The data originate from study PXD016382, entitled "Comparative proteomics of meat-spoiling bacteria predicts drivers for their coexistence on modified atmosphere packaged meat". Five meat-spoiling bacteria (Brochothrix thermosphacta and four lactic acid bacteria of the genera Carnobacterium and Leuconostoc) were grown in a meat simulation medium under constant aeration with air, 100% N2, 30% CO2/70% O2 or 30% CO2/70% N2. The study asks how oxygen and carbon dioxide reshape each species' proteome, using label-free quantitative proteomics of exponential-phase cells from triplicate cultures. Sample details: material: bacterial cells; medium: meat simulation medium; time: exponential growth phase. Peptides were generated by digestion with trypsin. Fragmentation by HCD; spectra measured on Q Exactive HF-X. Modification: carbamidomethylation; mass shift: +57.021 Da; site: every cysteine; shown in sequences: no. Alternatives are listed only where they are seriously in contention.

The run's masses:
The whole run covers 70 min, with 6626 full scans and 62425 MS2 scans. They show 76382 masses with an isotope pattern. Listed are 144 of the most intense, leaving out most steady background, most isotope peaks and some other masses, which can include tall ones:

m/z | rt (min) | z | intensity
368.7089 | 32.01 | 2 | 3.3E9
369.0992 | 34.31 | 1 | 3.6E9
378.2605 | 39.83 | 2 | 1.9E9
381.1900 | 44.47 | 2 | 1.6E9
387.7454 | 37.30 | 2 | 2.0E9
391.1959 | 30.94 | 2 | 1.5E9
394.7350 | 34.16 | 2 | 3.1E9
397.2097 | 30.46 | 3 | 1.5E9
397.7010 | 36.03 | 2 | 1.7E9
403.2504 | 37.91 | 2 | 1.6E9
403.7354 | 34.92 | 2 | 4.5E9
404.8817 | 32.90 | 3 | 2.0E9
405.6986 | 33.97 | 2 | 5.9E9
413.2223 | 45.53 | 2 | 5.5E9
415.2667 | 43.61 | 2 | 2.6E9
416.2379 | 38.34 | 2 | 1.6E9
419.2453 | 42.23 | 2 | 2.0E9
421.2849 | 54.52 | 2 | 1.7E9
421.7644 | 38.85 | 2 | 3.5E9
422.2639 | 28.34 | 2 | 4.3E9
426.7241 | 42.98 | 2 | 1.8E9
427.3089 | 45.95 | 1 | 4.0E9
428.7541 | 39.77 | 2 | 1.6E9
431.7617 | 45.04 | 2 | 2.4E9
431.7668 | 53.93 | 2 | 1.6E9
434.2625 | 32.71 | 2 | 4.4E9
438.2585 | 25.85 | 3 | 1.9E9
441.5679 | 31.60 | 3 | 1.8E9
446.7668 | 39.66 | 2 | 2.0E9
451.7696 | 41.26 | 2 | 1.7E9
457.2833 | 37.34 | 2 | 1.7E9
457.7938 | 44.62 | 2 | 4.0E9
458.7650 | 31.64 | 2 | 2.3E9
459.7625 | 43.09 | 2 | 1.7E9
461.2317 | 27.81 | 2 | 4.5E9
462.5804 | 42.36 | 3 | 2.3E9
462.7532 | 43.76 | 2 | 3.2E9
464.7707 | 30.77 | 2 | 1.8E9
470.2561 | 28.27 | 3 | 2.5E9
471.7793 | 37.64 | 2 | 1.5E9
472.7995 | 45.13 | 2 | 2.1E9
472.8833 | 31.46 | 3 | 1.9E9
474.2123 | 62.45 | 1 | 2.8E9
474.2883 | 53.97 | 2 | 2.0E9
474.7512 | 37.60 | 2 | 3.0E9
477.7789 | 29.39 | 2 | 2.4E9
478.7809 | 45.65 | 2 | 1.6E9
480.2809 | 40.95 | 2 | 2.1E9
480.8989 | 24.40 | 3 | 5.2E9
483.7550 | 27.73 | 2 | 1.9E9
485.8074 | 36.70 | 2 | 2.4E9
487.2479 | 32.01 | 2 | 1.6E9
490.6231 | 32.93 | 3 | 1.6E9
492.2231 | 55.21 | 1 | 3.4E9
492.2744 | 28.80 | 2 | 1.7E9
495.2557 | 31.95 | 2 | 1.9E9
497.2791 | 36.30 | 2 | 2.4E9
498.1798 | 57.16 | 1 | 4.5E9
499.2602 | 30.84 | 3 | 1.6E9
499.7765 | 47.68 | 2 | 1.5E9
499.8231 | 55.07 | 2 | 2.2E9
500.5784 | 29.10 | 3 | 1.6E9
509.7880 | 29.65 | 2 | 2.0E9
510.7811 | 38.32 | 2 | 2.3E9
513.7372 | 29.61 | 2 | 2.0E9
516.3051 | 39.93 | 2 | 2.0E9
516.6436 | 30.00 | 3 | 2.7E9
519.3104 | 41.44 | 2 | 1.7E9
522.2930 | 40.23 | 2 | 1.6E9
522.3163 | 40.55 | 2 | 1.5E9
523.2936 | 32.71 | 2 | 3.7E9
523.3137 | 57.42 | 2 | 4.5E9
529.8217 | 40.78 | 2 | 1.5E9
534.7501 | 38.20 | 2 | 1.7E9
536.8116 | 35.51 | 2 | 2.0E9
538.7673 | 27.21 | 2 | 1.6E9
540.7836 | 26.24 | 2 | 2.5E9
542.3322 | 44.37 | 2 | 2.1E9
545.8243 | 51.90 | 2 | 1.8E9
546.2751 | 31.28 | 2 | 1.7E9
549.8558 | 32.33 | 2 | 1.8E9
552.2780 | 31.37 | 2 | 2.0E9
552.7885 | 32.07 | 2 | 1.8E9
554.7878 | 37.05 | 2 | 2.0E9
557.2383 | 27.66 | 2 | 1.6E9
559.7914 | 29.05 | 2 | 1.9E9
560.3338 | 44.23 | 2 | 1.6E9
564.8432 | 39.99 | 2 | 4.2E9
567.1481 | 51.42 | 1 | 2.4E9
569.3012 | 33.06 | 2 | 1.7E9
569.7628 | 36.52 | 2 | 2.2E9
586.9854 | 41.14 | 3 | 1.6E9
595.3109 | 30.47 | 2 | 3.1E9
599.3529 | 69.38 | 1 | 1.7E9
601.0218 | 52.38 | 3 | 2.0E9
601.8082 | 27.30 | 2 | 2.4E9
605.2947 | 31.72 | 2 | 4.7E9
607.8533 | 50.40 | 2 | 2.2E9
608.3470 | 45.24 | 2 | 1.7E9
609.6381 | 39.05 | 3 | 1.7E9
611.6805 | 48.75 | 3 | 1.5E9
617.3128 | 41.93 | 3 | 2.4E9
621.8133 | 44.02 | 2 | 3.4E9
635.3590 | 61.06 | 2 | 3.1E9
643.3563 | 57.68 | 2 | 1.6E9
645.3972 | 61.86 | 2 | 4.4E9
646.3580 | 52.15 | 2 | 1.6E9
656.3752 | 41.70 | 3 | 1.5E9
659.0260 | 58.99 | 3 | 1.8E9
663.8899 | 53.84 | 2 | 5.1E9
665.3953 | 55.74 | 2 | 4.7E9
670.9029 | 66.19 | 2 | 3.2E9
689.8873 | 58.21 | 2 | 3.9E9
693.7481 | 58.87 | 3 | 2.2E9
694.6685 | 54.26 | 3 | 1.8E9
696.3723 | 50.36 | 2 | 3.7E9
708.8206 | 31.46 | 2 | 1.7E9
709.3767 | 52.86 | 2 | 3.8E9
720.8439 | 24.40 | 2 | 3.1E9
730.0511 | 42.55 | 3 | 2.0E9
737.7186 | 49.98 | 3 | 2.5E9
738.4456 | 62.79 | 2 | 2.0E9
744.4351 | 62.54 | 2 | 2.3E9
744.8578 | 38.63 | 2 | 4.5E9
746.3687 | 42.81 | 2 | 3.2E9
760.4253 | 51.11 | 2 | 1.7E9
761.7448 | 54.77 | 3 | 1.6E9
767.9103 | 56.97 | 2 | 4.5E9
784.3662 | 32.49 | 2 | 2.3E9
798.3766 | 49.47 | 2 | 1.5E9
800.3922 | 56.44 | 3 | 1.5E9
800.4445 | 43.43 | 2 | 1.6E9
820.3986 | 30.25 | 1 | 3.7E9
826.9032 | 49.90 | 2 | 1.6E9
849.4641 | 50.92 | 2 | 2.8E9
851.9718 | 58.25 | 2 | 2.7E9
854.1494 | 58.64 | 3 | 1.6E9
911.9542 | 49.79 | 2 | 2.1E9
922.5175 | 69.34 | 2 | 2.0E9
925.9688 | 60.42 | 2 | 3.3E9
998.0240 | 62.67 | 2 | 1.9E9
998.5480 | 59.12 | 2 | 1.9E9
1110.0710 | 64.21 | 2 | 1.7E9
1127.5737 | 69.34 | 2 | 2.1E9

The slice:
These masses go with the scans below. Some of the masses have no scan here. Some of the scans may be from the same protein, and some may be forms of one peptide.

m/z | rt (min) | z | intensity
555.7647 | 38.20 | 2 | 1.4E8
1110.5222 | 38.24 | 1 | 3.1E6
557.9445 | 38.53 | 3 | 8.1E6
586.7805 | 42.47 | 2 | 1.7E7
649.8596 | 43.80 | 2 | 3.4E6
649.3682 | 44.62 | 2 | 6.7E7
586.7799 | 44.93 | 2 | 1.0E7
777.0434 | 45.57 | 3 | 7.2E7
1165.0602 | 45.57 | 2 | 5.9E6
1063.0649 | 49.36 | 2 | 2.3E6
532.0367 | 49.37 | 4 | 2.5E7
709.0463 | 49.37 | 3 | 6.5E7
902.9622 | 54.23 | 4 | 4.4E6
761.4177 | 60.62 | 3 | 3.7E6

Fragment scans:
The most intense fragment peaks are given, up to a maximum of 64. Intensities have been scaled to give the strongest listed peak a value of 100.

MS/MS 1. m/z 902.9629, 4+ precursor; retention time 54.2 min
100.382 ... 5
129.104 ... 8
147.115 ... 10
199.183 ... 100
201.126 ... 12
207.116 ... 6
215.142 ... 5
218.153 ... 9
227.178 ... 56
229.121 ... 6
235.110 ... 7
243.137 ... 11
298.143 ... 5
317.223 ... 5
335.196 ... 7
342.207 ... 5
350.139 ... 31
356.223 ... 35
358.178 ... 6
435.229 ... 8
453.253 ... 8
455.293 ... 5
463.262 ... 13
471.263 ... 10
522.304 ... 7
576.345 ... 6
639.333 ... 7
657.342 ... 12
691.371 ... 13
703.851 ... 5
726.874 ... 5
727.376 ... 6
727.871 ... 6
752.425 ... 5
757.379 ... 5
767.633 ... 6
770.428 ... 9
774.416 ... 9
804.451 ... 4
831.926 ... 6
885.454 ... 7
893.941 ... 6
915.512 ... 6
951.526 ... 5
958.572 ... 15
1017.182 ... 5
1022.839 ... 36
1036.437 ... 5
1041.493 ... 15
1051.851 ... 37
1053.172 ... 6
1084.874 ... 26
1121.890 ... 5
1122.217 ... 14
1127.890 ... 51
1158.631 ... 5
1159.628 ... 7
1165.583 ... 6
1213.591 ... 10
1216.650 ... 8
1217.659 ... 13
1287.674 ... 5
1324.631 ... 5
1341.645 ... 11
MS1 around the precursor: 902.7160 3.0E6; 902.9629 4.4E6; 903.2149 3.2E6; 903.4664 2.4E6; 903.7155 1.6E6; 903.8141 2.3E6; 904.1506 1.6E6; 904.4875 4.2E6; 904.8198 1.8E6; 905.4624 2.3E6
What each peak is:
y(1)-18	129.104
y(1)	147.115
a(2)	199.183
y(2)-17	201.126
internal IE-28	215.142
y(2)	218.153
b(2)	227.178
internal EV	229.121
internal IE	243.137
y(3)	317.223
internal IEV	342.207
b(3)	356.223
internal DKN	358.178
b(4)	455.293
y(9)(2+)	522.304
y(13)(2+)	774.416
y(14)(2+)	831.926
y(27)(3+)	1022.839
y(28)(3+)	1051.851
y(29)(3+)	1084.874
y(30)(3+)	1127.890
y(10)	1158.631
y(10) M+1	1159.628
y(31)(3+)	1165.583
y(11)	1287.674
y(23)-17(2+)	1341.645
Possible sequences:
#1 IIEVSPNGVVDRADTTYDDFLEDKNVQEQVAK selected as M+1 0.70
#2 IIEVSPN[Deamidated]GVVDRADTTYDDFLEDKNVQEQVAK 0.20
The extra dalton could be deamidation or an isotope peak.

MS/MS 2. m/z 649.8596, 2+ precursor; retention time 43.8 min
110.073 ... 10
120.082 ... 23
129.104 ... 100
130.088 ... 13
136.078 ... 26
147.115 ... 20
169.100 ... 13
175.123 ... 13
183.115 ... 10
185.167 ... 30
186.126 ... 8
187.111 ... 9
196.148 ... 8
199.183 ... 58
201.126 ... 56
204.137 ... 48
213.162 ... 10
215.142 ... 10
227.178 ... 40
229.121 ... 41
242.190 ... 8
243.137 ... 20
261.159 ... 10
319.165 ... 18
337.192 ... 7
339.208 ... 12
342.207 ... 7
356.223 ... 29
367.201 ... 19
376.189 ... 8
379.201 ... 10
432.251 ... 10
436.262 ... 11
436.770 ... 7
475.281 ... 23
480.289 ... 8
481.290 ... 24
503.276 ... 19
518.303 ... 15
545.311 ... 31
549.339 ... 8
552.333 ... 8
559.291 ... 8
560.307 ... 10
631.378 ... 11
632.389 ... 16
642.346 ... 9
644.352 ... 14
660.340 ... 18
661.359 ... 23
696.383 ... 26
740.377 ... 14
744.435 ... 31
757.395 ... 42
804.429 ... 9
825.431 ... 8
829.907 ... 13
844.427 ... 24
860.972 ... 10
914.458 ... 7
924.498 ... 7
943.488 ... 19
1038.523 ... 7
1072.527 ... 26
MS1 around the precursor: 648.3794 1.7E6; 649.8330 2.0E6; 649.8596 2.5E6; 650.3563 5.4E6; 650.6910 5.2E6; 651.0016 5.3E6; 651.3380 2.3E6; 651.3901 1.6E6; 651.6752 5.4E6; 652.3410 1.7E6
What each peak is:
y(1)	175.123
a(2)	199.183
b(2)	227.178
internal IEV	342.207
b(3)	356.223
y(7)(2+)	379.201
y(5)	545.311
y(6)	660.340
y(7)	757.395
y(8)	844.427
y(9)	943.488
Possible sequences:
#1 IIEVSPN[Deamidated]GVVDR 0.40
#2 none of these 0.60

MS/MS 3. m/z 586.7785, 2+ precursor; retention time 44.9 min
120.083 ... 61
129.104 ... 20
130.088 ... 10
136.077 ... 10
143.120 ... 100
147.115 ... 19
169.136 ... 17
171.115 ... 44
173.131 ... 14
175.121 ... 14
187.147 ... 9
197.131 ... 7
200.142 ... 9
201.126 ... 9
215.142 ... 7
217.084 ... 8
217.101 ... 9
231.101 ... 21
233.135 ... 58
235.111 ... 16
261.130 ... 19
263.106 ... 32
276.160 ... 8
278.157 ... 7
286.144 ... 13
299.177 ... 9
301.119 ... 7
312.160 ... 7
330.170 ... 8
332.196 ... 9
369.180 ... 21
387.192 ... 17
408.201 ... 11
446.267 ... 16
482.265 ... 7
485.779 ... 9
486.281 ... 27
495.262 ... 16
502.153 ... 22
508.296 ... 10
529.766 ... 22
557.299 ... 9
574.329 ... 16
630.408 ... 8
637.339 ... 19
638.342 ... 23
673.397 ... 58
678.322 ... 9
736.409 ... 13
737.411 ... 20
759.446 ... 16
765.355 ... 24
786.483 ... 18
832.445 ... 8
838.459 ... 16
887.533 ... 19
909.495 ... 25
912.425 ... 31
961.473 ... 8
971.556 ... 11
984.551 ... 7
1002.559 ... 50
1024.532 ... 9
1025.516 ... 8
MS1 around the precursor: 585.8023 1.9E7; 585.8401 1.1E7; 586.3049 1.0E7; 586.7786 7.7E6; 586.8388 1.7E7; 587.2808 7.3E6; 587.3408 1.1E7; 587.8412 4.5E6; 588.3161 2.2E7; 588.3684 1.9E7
What each peak is:
Imm-F	120.083
y(1)-18	129.104
y(1)-17	130.088
y(1)	147.115
b(2)-64	197.131
a(2)	233.135
b(2)	261.130
y(2)	278.157
b(3)	408.201
y(6)	678.322
y(7)	765.355
y(8)	912.425
y(9)	1025.516
Possible sequences:
#1 M[Oxidation]LFSGEDVMK 0.99

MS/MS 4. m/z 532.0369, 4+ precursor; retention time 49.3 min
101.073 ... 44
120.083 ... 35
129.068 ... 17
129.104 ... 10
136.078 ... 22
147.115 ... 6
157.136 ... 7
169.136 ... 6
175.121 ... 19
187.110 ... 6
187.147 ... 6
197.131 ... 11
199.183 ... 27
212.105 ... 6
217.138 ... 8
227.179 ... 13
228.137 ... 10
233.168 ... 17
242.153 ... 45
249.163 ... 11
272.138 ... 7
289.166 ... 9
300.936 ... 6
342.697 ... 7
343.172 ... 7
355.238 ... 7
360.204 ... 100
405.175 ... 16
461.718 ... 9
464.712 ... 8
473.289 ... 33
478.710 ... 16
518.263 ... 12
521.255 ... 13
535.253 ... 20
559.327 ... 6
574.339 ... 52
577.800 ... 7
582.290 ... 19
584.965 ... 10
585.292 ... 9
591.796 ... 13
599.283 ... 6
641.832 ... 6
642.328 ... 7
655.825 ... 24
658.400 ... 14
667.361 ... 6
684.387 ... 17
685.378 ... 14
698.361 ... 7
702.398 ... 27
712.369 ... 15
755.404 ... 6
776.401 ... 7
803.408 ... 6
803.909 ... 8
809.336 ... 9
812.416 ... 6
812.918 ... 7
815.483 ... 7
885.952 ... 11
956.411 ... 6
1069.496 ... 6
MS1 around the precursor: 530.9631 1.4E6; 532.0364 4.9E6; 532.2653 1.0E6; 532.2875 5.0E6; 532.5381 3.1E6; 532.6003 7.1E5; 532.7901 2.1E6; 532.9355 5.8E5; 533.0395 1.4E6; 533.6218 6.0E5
What each peak is:
a(2)	101.073
Imm-F	120.083
b(2)	129.068
y(1)	175.121
internal LL-28	199.183
internal LL	227.179
b(3)	242.153
y(2)-17	272.138
y(2)	289.166
y(6)-18(2+)	342.697
b(4)	355.238
y(3)	360.204
y(4)	473.289
b(10)(2+)	518.263
b(6)	559.327
y(5)	574.339
b(11)(2+)	582.290
b(12)(2+)	655.825
y(6)-18	684.387
y(6)-17	685.378
y(6)	702.398
b(13)(2+)	712.369
b(14)(2+)	776.401
y(14)-18(2+)	803.408
y(14)-18(2+) M+1	803.909
y(14)(2+)	812.416
y(14)(2+) M+1	812.918
y(7)	815.483
y(15)(2+)	885.952
Possible sequences:
#1 GALLFGSHDHQFIQTIANR 0.99

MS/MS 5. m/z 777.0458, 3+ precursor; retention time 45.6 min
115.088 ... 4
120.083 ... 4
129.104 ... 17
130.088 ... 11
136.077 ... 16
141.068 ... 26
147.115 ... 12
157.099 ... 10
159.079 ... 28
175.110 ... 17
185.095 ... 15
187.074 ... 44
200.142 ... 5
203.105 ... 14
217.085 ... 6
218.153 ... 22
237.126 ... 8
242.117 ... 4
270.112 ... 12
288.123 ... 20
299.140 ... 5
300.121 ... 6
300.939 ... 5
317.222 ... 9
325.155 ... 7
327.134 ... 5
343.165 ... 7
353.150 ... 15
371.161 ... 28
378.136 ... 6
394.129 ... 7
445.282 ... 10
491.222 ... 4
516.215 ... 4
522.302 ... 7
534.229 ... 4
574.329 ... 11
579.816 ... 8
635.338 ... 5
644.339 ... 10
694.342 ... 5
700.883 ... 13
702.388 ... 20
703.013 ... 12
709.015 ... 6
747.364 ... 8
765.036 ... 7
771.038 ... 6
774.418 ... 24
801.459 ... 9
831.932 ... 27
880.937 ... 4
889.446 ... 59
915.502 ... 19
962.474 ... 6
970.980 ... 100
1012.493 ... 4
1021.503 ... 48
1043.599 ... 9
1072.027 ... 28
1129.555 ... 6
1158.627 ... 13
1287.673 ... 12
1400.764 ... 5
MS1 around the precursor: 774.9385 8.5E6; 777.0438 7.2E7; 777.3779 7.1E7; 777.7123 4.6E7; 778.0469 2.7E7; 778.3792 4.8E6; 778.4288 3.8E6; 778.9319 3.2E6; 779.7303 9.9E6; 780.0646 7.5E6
What each peak is:
Imm-F	120.083
y(1)-18	129.104
y(1)-17	130.088
Imm-Y	136.077
y(1)	147.115
a(2)	159.079
internal TT-28	175.110
internal TT-18	185.095
b(2)	187.074
y(2)-18	200.142
internal TT	203.105
internal DT	217.085
y(2)	218.153
b(3)-18	270.112
b(3)	288.123
y(3)	317.222
b(4)-18	371.161
internal DDF	378.136
internal YDD	394.129
y(4)	445.282
internal DDFL	491.222
y(9)(2+)	522.302
b(5)-18	534.229
y(5)	574.329
y(10)(2+)	579.816
y(11)-18(2+)	635.338
y(11)(2+)	644.339
y(12)(2+)	700.883
y(6)	702.388
parent-18(3+)	771.038
y(13)(2+)	774.418
y(7)	801.459
y(14)(2+)	831.932
y(15)-17(2+)	880.937
y(15)(2+)	889.446
y(8)	915.502
y(16)-17(2+)	962.474
y(16)(2+)	970.980
y(17)-18(2+)	1012.493
y(17)(2+)	1021.503
y(9)	1043.599
y(18)(2+)	1072.027
y(10)	1158.627
y(11)	1287.673
y(12)	1400.764
Possible sequences:
#1 ADTTYDDFLEDKNVQEQVAK 0.99

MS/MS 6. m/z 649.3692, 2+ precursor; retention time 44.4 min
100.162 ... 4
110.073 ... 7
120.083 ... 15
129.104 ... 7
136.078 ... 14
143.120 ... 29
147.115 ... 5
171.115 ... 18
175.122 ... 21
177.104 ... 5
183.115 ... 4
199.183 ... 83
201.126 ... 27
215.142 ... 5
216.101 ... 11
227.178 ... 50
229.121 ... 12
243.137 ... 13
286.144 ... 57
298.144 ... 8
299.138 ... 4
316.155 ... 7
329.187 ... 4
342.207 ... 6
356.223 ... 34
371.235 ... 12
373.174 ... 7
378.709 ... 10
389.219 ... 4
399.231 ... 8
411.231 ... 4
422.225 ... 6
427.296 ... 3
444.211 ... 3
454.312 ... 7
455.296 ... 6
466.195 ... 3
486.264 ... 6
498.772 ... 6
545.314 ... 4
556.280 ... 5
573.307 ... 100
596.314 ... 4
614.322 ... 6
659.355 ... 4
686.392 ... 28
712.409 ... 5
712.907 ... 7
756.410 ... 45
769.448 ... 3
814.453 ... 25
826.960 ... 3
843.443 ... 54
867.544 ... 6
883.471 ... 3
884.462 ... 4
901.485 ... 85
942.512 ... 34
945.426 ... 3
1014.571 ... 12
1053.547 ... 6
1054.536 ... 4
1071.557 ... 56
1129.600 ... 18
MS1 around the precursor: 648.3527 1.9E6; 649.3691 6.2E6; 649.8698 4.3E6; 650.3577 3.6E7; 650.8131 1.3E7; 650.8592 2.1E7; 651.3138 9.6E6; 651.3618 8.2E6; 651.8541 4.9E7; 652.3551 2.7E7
What each peak is:
y(1)	175.122
a(2)	199.183
b(2)	227.178
internal EVS-18	298.144
internal SPN	299.138
internal EVS	316.155
internal IEV	342.207
b(3)	356.223
y(7)(2+)	378.709
y(3)	389.219
y(8)(2+)	422.225
a(4)	427.296
b(4)	455.296
y(5)	545.314
y(6)	659.355
y(7)	756.410
y(8)	843.443
y(9)	942.512
y(10)-18	1053.547
y(10)-17	1054.536
y(10)	1071.557
Possible sequences:
#1 IIEVSPNGVVDR 0.99
Further peaks fit a co-eluting peptide: GIDISQIPATER, 2+, precursor 650.36. Ions: b(2) 171.115, b(3) 286.144, b(4) 399.231, b(5) 486.264, y(5) 573.307, b(6) 614.322, y(6) 686.392, y(7) 814.453, y(8) 901.485, y(9) 1014.571, y(10) 1129.600

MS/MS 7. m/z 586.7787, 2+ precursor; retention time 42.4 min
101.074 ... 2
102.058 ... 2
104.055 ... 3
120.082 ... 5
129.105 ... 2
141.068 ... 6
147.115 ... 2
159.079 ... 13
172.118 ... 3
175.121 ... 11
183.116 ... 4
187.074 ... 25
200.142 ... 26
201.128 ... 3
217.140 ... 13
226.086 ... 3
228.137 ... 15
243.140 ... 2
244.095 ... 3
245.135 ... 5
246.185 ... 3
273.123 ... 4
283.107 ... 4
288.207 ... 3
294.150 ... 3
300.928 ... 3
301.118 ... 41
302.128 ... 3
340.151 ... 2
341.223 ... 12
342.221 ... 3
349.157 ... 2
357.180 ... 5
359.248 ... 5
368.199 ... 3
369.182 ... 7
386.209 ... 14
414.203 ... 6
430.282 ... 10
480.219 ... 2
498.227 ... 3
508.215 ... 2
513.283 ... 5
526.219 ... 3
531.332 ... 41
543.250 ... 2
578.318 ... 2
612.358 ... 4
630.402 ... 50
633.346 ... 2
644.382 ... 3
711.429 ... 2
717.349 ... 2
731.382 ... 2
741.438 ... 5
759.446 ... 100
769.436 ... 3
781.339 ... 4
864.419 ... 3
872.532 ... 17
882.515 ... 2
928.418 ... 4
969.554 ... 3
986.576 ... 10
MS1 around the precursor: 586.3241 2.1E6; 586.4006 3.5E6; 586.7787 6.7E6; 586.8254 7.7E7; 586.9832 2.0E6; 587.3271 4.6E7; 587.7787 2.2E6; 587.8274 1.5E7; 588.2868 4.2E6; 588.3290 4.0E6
What each peak is:
Imm-M	104.055
Imm-F	120.082
y(1)	147.115
a(2)	217.140
b(2)	245.135
y(2)	294.150
y(7)-64	717.349
y(7)	781.339
y(8)-64	864.419
y(8)	928.418
Possible sequences:
#1 MLFSGEDVM[Oxidation]K 0.90
Further peaks fit a co-eluting peptide: GENIEVTAAIR, 2+, precursor 586.83. Ions: y(1) 175.121, b(2) 187.074, y(2) 288.207, b(3) 301.118, b(4) 414.203, y(4) 430.282, y(5) 531.332, b(5) 543.250, y(6) 630.402, y(7) 759.446, y(8) 872.532, y(9) 986.576

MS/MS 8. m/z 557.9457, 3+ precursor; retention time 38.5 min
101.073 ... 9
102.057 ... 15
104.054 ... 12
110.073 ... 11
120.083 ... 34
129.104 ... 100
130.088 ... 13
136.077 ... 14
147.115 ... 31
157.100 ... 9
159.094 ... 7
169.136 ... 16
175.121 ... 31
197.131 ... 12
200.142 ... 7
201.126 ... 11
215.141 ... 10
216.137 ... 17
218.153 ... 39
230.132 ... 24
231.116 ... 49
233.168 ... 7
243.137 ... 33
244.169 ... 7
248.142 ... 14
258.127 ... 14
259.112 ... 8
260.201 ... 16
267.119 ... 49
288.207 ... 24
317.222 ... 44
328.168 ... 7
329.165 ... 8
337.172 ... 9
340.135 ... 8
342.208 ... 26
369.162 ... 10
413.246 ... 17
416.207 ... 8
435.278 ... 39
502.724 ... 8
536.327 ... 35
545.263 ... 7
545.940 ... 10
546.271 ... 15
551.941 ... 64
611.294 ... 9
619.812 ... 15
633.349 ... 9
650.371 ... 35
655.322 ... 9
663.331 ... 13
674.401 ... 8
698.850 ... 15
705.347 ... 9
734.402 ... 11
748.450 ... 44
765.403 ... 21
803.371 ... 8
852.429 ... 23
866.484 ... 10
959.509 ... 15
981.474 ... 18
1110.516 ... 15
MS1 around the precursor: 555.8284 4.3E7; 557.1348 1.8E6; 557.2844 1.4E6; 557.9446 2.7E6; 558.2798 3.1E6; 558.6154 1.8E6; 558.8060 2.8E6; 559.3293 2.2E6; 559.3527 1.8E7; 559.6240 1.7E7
What each peak is:
a(1)	101.073
Imm-E	102.057
Imm-F	120.083
y(1)	175.121
a(2)	248.142
b(2)-18	258.127
b(2)-17	259.112
y(2)	288.207
b(3)-18	329.165
b(6)-18(2+)	337.172
y(3)	435.278
b(9)-18(2+)	502.724
y(4)	536.327
parent-18(3+)	551.941
y(10)-17(2+)	611.294
y(10)(2+)	619.812
y(5)-17	633.349
y(5)	650.371
y(11)(2+)	663.331
y(12)(2+)	698.850
y(6)	765.403
b(7)-17	803.371
y(7)	852.429
y(8)	981.474
y(9)	1110.516
Possible sequences:
#1 QFASKEESDNTFLR 0.99

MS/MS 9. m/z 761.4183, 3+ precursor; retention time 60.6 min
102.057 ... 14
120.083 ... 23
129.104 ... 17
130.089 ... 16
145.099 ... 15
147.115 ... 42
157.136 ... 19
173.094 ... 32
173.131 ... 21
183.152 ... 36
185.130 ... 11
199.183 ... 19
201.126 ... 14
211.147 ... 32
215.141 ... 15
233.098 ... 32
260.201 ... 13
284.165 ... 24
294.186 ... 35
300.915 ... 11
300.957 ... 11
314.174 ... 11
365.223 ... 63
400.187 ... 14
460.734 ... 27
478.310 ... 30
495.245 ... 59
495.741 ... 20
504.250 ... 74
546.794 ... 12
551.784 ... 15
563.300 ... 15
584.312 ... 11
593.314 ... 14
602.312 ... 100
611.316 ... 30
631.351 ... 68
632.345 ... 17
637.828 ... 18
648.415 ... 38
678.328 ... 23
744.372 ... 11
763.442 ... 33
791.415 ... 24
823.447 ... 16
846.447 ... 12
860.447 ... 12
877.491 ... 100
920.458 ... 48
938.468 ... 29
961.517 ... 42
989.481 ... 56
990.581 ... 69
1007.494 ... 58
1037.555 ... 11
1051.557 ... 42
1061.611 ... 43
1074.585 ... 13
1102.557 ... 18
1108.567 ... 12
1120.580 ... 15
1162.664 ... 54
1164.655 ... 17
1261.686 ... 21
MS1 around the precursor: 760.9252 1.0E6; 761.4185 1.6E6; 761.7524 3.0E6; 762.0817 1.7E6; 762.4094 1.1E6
What each peak is:
Imm-E	102.057
Imm-F	120.083
y(1)-18	129.104
y(1)-17	130.089
internal TA-28	145.099
y(1)	147.115
internal AL-28	157.136
internal TA	173.094
internal SI-28	173.131
internal AL	185.130
internal SI	201.126
internal IT	215.141
y(2)	294.186
y(3)	365.223
internal LNDG	400.187
b(8)(2+)	460.734
y(4)	478.310
b(9)-18(2+)	495.245
b(9)-17(2+)	495.741
b(9)(2+)	504.250
b(10)-18(2+)	551.784
b(5)	563.300
b(11)-18(2+)	602.312
b(11)(2+)	611.316
b(12)-18(2+)	637.828
y(6)	648.415
b(6)	678.328
y(7)	763.442
b(7)	791.415
y(8)	877.491
b(8)	920.458
b(9)-18	989.481
y(9)	990.581
b(9)	1007.494
y(10)	1061.611
b(10)-18	1102.557
b(10)	1120.580
y(11)	1162.664
Possible sequences:
#1 PTNHLDLESITALNDGLIAFK 0.99

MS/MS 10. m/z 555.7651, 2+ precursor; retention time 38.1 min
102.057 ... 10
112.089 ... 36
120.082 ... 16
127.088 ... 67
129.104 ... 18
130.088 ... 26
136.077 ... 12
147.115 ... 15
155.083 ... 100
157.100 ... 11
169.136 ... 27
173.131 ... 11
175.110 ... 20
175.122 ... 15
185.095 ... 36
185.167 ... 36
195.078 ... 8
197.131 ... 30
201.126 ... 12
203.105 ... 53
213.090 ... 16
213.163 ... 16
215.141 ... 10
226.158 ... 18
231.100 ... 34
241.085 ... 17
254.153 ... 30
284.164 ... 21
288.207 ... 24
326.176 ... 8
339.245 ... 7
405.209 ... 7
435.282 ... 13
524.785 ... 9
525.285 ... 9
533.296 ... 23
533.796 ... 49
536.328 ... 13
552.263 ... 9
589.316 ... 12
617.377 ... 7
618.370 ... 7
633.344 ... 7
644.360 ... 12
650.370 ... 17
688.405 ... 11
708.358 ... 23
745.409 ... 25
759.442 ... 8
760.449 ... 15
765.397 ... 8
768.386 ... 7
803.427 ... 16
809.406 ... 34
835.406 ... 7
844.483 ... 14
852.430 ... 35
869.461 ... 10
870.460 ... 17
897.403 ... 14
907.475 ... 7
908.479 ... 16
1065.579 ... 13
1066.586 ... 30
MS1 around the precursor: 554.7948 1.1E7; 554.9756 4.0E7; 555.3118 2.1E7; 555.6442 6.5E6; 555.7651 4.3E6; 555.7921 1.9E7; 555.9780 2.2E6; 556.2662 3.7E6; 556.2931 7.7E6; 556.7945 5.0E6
Against scan 8, the neutral mass is about 561.30 Da lighter. Recurring here: that scan's y(1), y(2), y(3), y(4), y(5), y(6) and y(7).
What each peak is:
a(1)	102.057
Imm-R-17	112.089
Imm-F	120.082
y(1)	175.122
a(2)	231.100
b(2)-18	241.085
y(2)	288.207
y(3)	435.282
y(4)	536.328
y(5)-17	633.344
y(5)	650.370
y(6)	765.397
y(7)-17	835.406
y(7)	852.430
Possible sequences:
#1 EESDNTFLR 0.99

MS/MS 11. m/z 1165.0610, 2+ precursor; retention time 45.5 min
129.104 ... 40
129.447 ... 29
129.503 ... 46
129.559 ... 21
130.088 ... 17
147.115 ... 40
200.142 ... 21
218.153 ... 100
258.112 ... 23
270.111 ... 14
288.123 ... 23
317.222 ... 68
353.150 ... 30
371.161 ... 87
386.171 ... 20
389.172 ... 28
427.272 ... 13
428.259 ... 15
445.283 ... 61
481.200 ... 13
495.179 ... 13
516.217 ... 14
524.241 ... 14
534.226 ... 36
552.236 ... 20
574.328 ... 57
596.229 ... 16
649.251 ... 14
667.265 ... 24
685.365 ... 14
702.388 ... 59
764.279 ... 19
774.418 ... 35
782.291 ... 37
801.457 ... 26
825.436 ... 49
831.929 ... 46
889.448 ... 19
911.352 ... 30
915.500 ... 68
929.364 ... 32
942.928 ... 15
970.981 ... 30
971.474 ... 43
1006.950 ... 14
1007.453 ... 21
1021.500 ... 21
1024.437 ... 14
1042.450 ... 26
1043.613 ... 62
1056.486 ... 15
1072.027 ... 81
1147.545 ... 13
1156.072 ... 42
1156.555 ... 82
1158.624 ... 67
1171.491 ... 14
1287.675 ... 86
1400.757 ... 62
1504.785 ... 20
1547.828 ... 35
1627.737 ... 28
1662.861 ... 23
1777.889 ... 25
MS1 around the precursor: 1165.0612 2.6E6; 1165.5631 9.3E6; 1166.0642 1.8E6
Same neutral mass as scan 5, in a different charge state and at about the same time. The peaks in common include that scan's y(11), y(12), y(13)(2+), y(14)(2+), y(15)(2+), y(16)(2+), y(17)(2+) and y(18)(2+).
What each peak is:
y(1)-18	129.104
y(1)-17	130.088
y(1)	147.115
y(2)-18	200.142
y(2)	218.153
internal QE	258.112
b(3)-18	270.111
b(3)	288.123
y(3)	317.222
b(4)-18	371.161
internal QEQ	386.171
b(4)	389.172
y(4)-18	427.272
y(4)-17	428.259
y(4)	445.283
internal DTTY	481.200
internal TYDD	495.179
a(5)	524.241
b(5)-18	534.226
b(5)	552.236
y(5)	574.328
b(6)-18	649.251
b(6)	667.265
y(6)-17	685.365
y(6)	702.388
b(7)-18	764.279
y(13)(2+)	774.418
b(7)	782.291
y(7)	801.457
y(14)(2+)	831.929
y(15)(2+)	889.448
b(8)-18	911.352
y(8)	915.500
b(8)	929.364
b(16)(2+)	942.928
y(16)(2+)	970.981
y(16)(2+) M+1	971.474
b(17)(2+)	1006.950
b(17)(2+) M+1	1007.453
y(17)(2+)	1021.500
b(9)-18	1024.437
b(9)	1042.450
b(18)(2+)	1056.486
y(18)(2+)	1072.027
parent-17(2+)	1156.555
y(10)	1158.624
b(10)	1171.491
y(11)	1287.675
y(12)	1400.757
y(13)	1547.828
b(14)	1627.737
y(14)	1662.861
y(15)	1777.889
Possible sequences:
#1 ADTTYDDFLEDKNVQEQVAK 0.99

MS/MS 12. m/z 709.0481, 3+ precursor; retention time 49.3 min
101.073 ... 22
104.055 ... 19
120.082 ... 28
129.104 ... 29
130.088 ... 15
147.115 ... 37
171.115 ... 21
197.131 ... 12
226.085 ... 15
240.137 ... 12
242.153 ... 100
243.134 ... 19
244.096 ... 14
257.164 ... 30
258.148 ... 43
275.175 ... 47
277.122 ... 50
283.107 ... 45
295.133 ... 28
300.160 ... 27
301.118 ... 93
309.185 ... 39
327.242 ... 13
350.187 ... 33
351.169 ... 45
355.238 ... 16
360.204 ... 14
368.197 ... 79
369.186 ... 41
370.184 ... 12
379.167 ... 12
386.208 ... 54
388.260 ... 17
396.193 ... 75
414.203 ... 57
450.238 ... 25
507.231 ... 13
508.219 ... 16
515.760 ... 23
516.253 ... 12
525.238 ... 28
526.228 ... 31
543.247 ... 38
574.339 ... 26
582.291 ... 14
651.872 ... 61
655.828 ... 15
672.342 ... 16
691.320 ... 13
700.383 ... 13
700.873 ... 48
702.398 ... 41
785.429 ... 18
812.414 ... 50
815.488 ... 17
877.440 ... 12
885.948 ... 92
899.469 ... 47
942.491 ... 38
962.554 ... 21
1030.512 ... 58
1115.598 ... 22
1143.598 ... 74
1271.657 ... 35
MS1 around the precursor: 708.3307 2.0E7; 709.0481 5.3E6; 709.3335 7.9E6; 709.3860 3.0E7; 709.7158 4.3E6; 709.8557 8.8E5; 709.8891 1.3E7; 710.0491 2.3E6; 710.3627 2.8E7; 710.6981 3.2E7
Same neutral mass as scan 4, at another charge and at about the same time. The peaks in common include scan 4's b(11)(2+), b(12)(2+), y(3), y(5), y(6), y(7), y(14)(2+) and y(15)(2+).
What each peak is:
a(2)	101.073
Imm-F	120.082
b(3)	242.153
a(4)	327.242
b(4)	355.238
y(3)	360.204
y(5)	574.339
b(11)(2+)	582.291
b(12)(2+)	655.828
y(6)	702.398
y(14)(2+)	812.414
y(7)	815.488
y(15)-17(2+)	877.440
y(15)(2+)	885.948
y(16)(2+)	942.491
y(8)	962.554
Possible sequences:
#1 GALLFGSHDHQFIQTIANR 0.90
Further peaks fit a co-eluting peptide: DRETGLLNMIQK, 2+, precursor 709.39. Ions: y(1) 147.115, y(2) 275.175, y(3) 388.260, b(6) 672.342, b(7) 785.429, b(8) 899.469, b(9) 1030.512, b(10) 1143.598, b(11) 1271.657

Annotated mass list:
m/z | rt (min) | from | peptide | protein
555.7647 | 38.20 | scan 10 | EESDNTFLR | ATP-binding cassette domain-containing protein (A0AAW9JV58)
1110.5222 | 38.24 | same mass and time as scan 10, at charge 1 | EESDNTFLR | ATP-binding cassette domain-containing protein (A0AAW9JV58)
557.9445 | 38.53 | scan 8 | QFASKEESDNTFLR | ATP-binding cassette domain-containing protein (A0AAW9JV58)
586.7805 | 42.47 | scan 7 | MLFSGEDVM[Oxidation]K | ATP-binding cassette domain-containing protein (A0AAW9JV58)
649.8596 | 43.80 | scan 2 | IIEVSPN[Deamidated]GVVDR (only a guess) | ATP-binding cassette domain-containing protein (A0AAW9JV58), if the peptide is right
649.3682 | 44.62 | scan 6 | IIEVSPNGVVDR | ATP-binding cassette domain-containing protein (A0AAW9JV58)
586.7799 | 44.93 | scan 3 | M[Oxidation]LFSGEDVMK | ATP-binding cassette domain-containing protein (A0AAW9JV58)
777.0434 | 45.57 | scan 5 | ADTTYDDFLEDKNVQEQVAK | ATP-binding cassette domain-containing protein (A0AAW9JV58)
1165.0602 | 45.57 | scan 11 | ADTTYDDFLEDKNVQEQVAK | ATP-binding cassette domain-containing protein (A0AAW9JV58)
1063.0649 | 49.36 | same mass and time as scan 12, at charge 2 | GALLFGSHDHQFIQTIANR | ATP-binding cassette domain-containing protein (A0AAW9JV58)
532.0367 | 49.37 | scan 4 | GALLFGSHDHQFIQTIANR | ATP-binding cassette domain-containing protein (A0AAW9JV58)
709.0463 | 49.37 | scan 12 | GALLFGSHDHQFIQTIANR | ATP-binding cassette domain-containing protein (A0AAW9JV58)
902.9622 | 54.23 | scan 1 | IIEVSPNGVVDRADTTYDDFLEDKNVQEQVAK selected as M+1 (uncertain) | ATP-binding cassette domain-containing protein (A0AAW9JV58)
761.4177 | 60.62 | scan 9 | PTNHLDLESITALNDGLIAFK | ATP-binding cassette domain-containing protein (A0AAW9JV58)

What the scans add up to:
- Scans 1, 3, 4, 5, 6, 7, 8, 9, 10, 11 and 12: 8 peptides of ATP-binding cassette domain-containing protein (RAK27_02555, A0AAW9JV58). These scans cover residues 408-421, 427-436 and 467-538 of its 542 residues. Scan 2 may belong here too.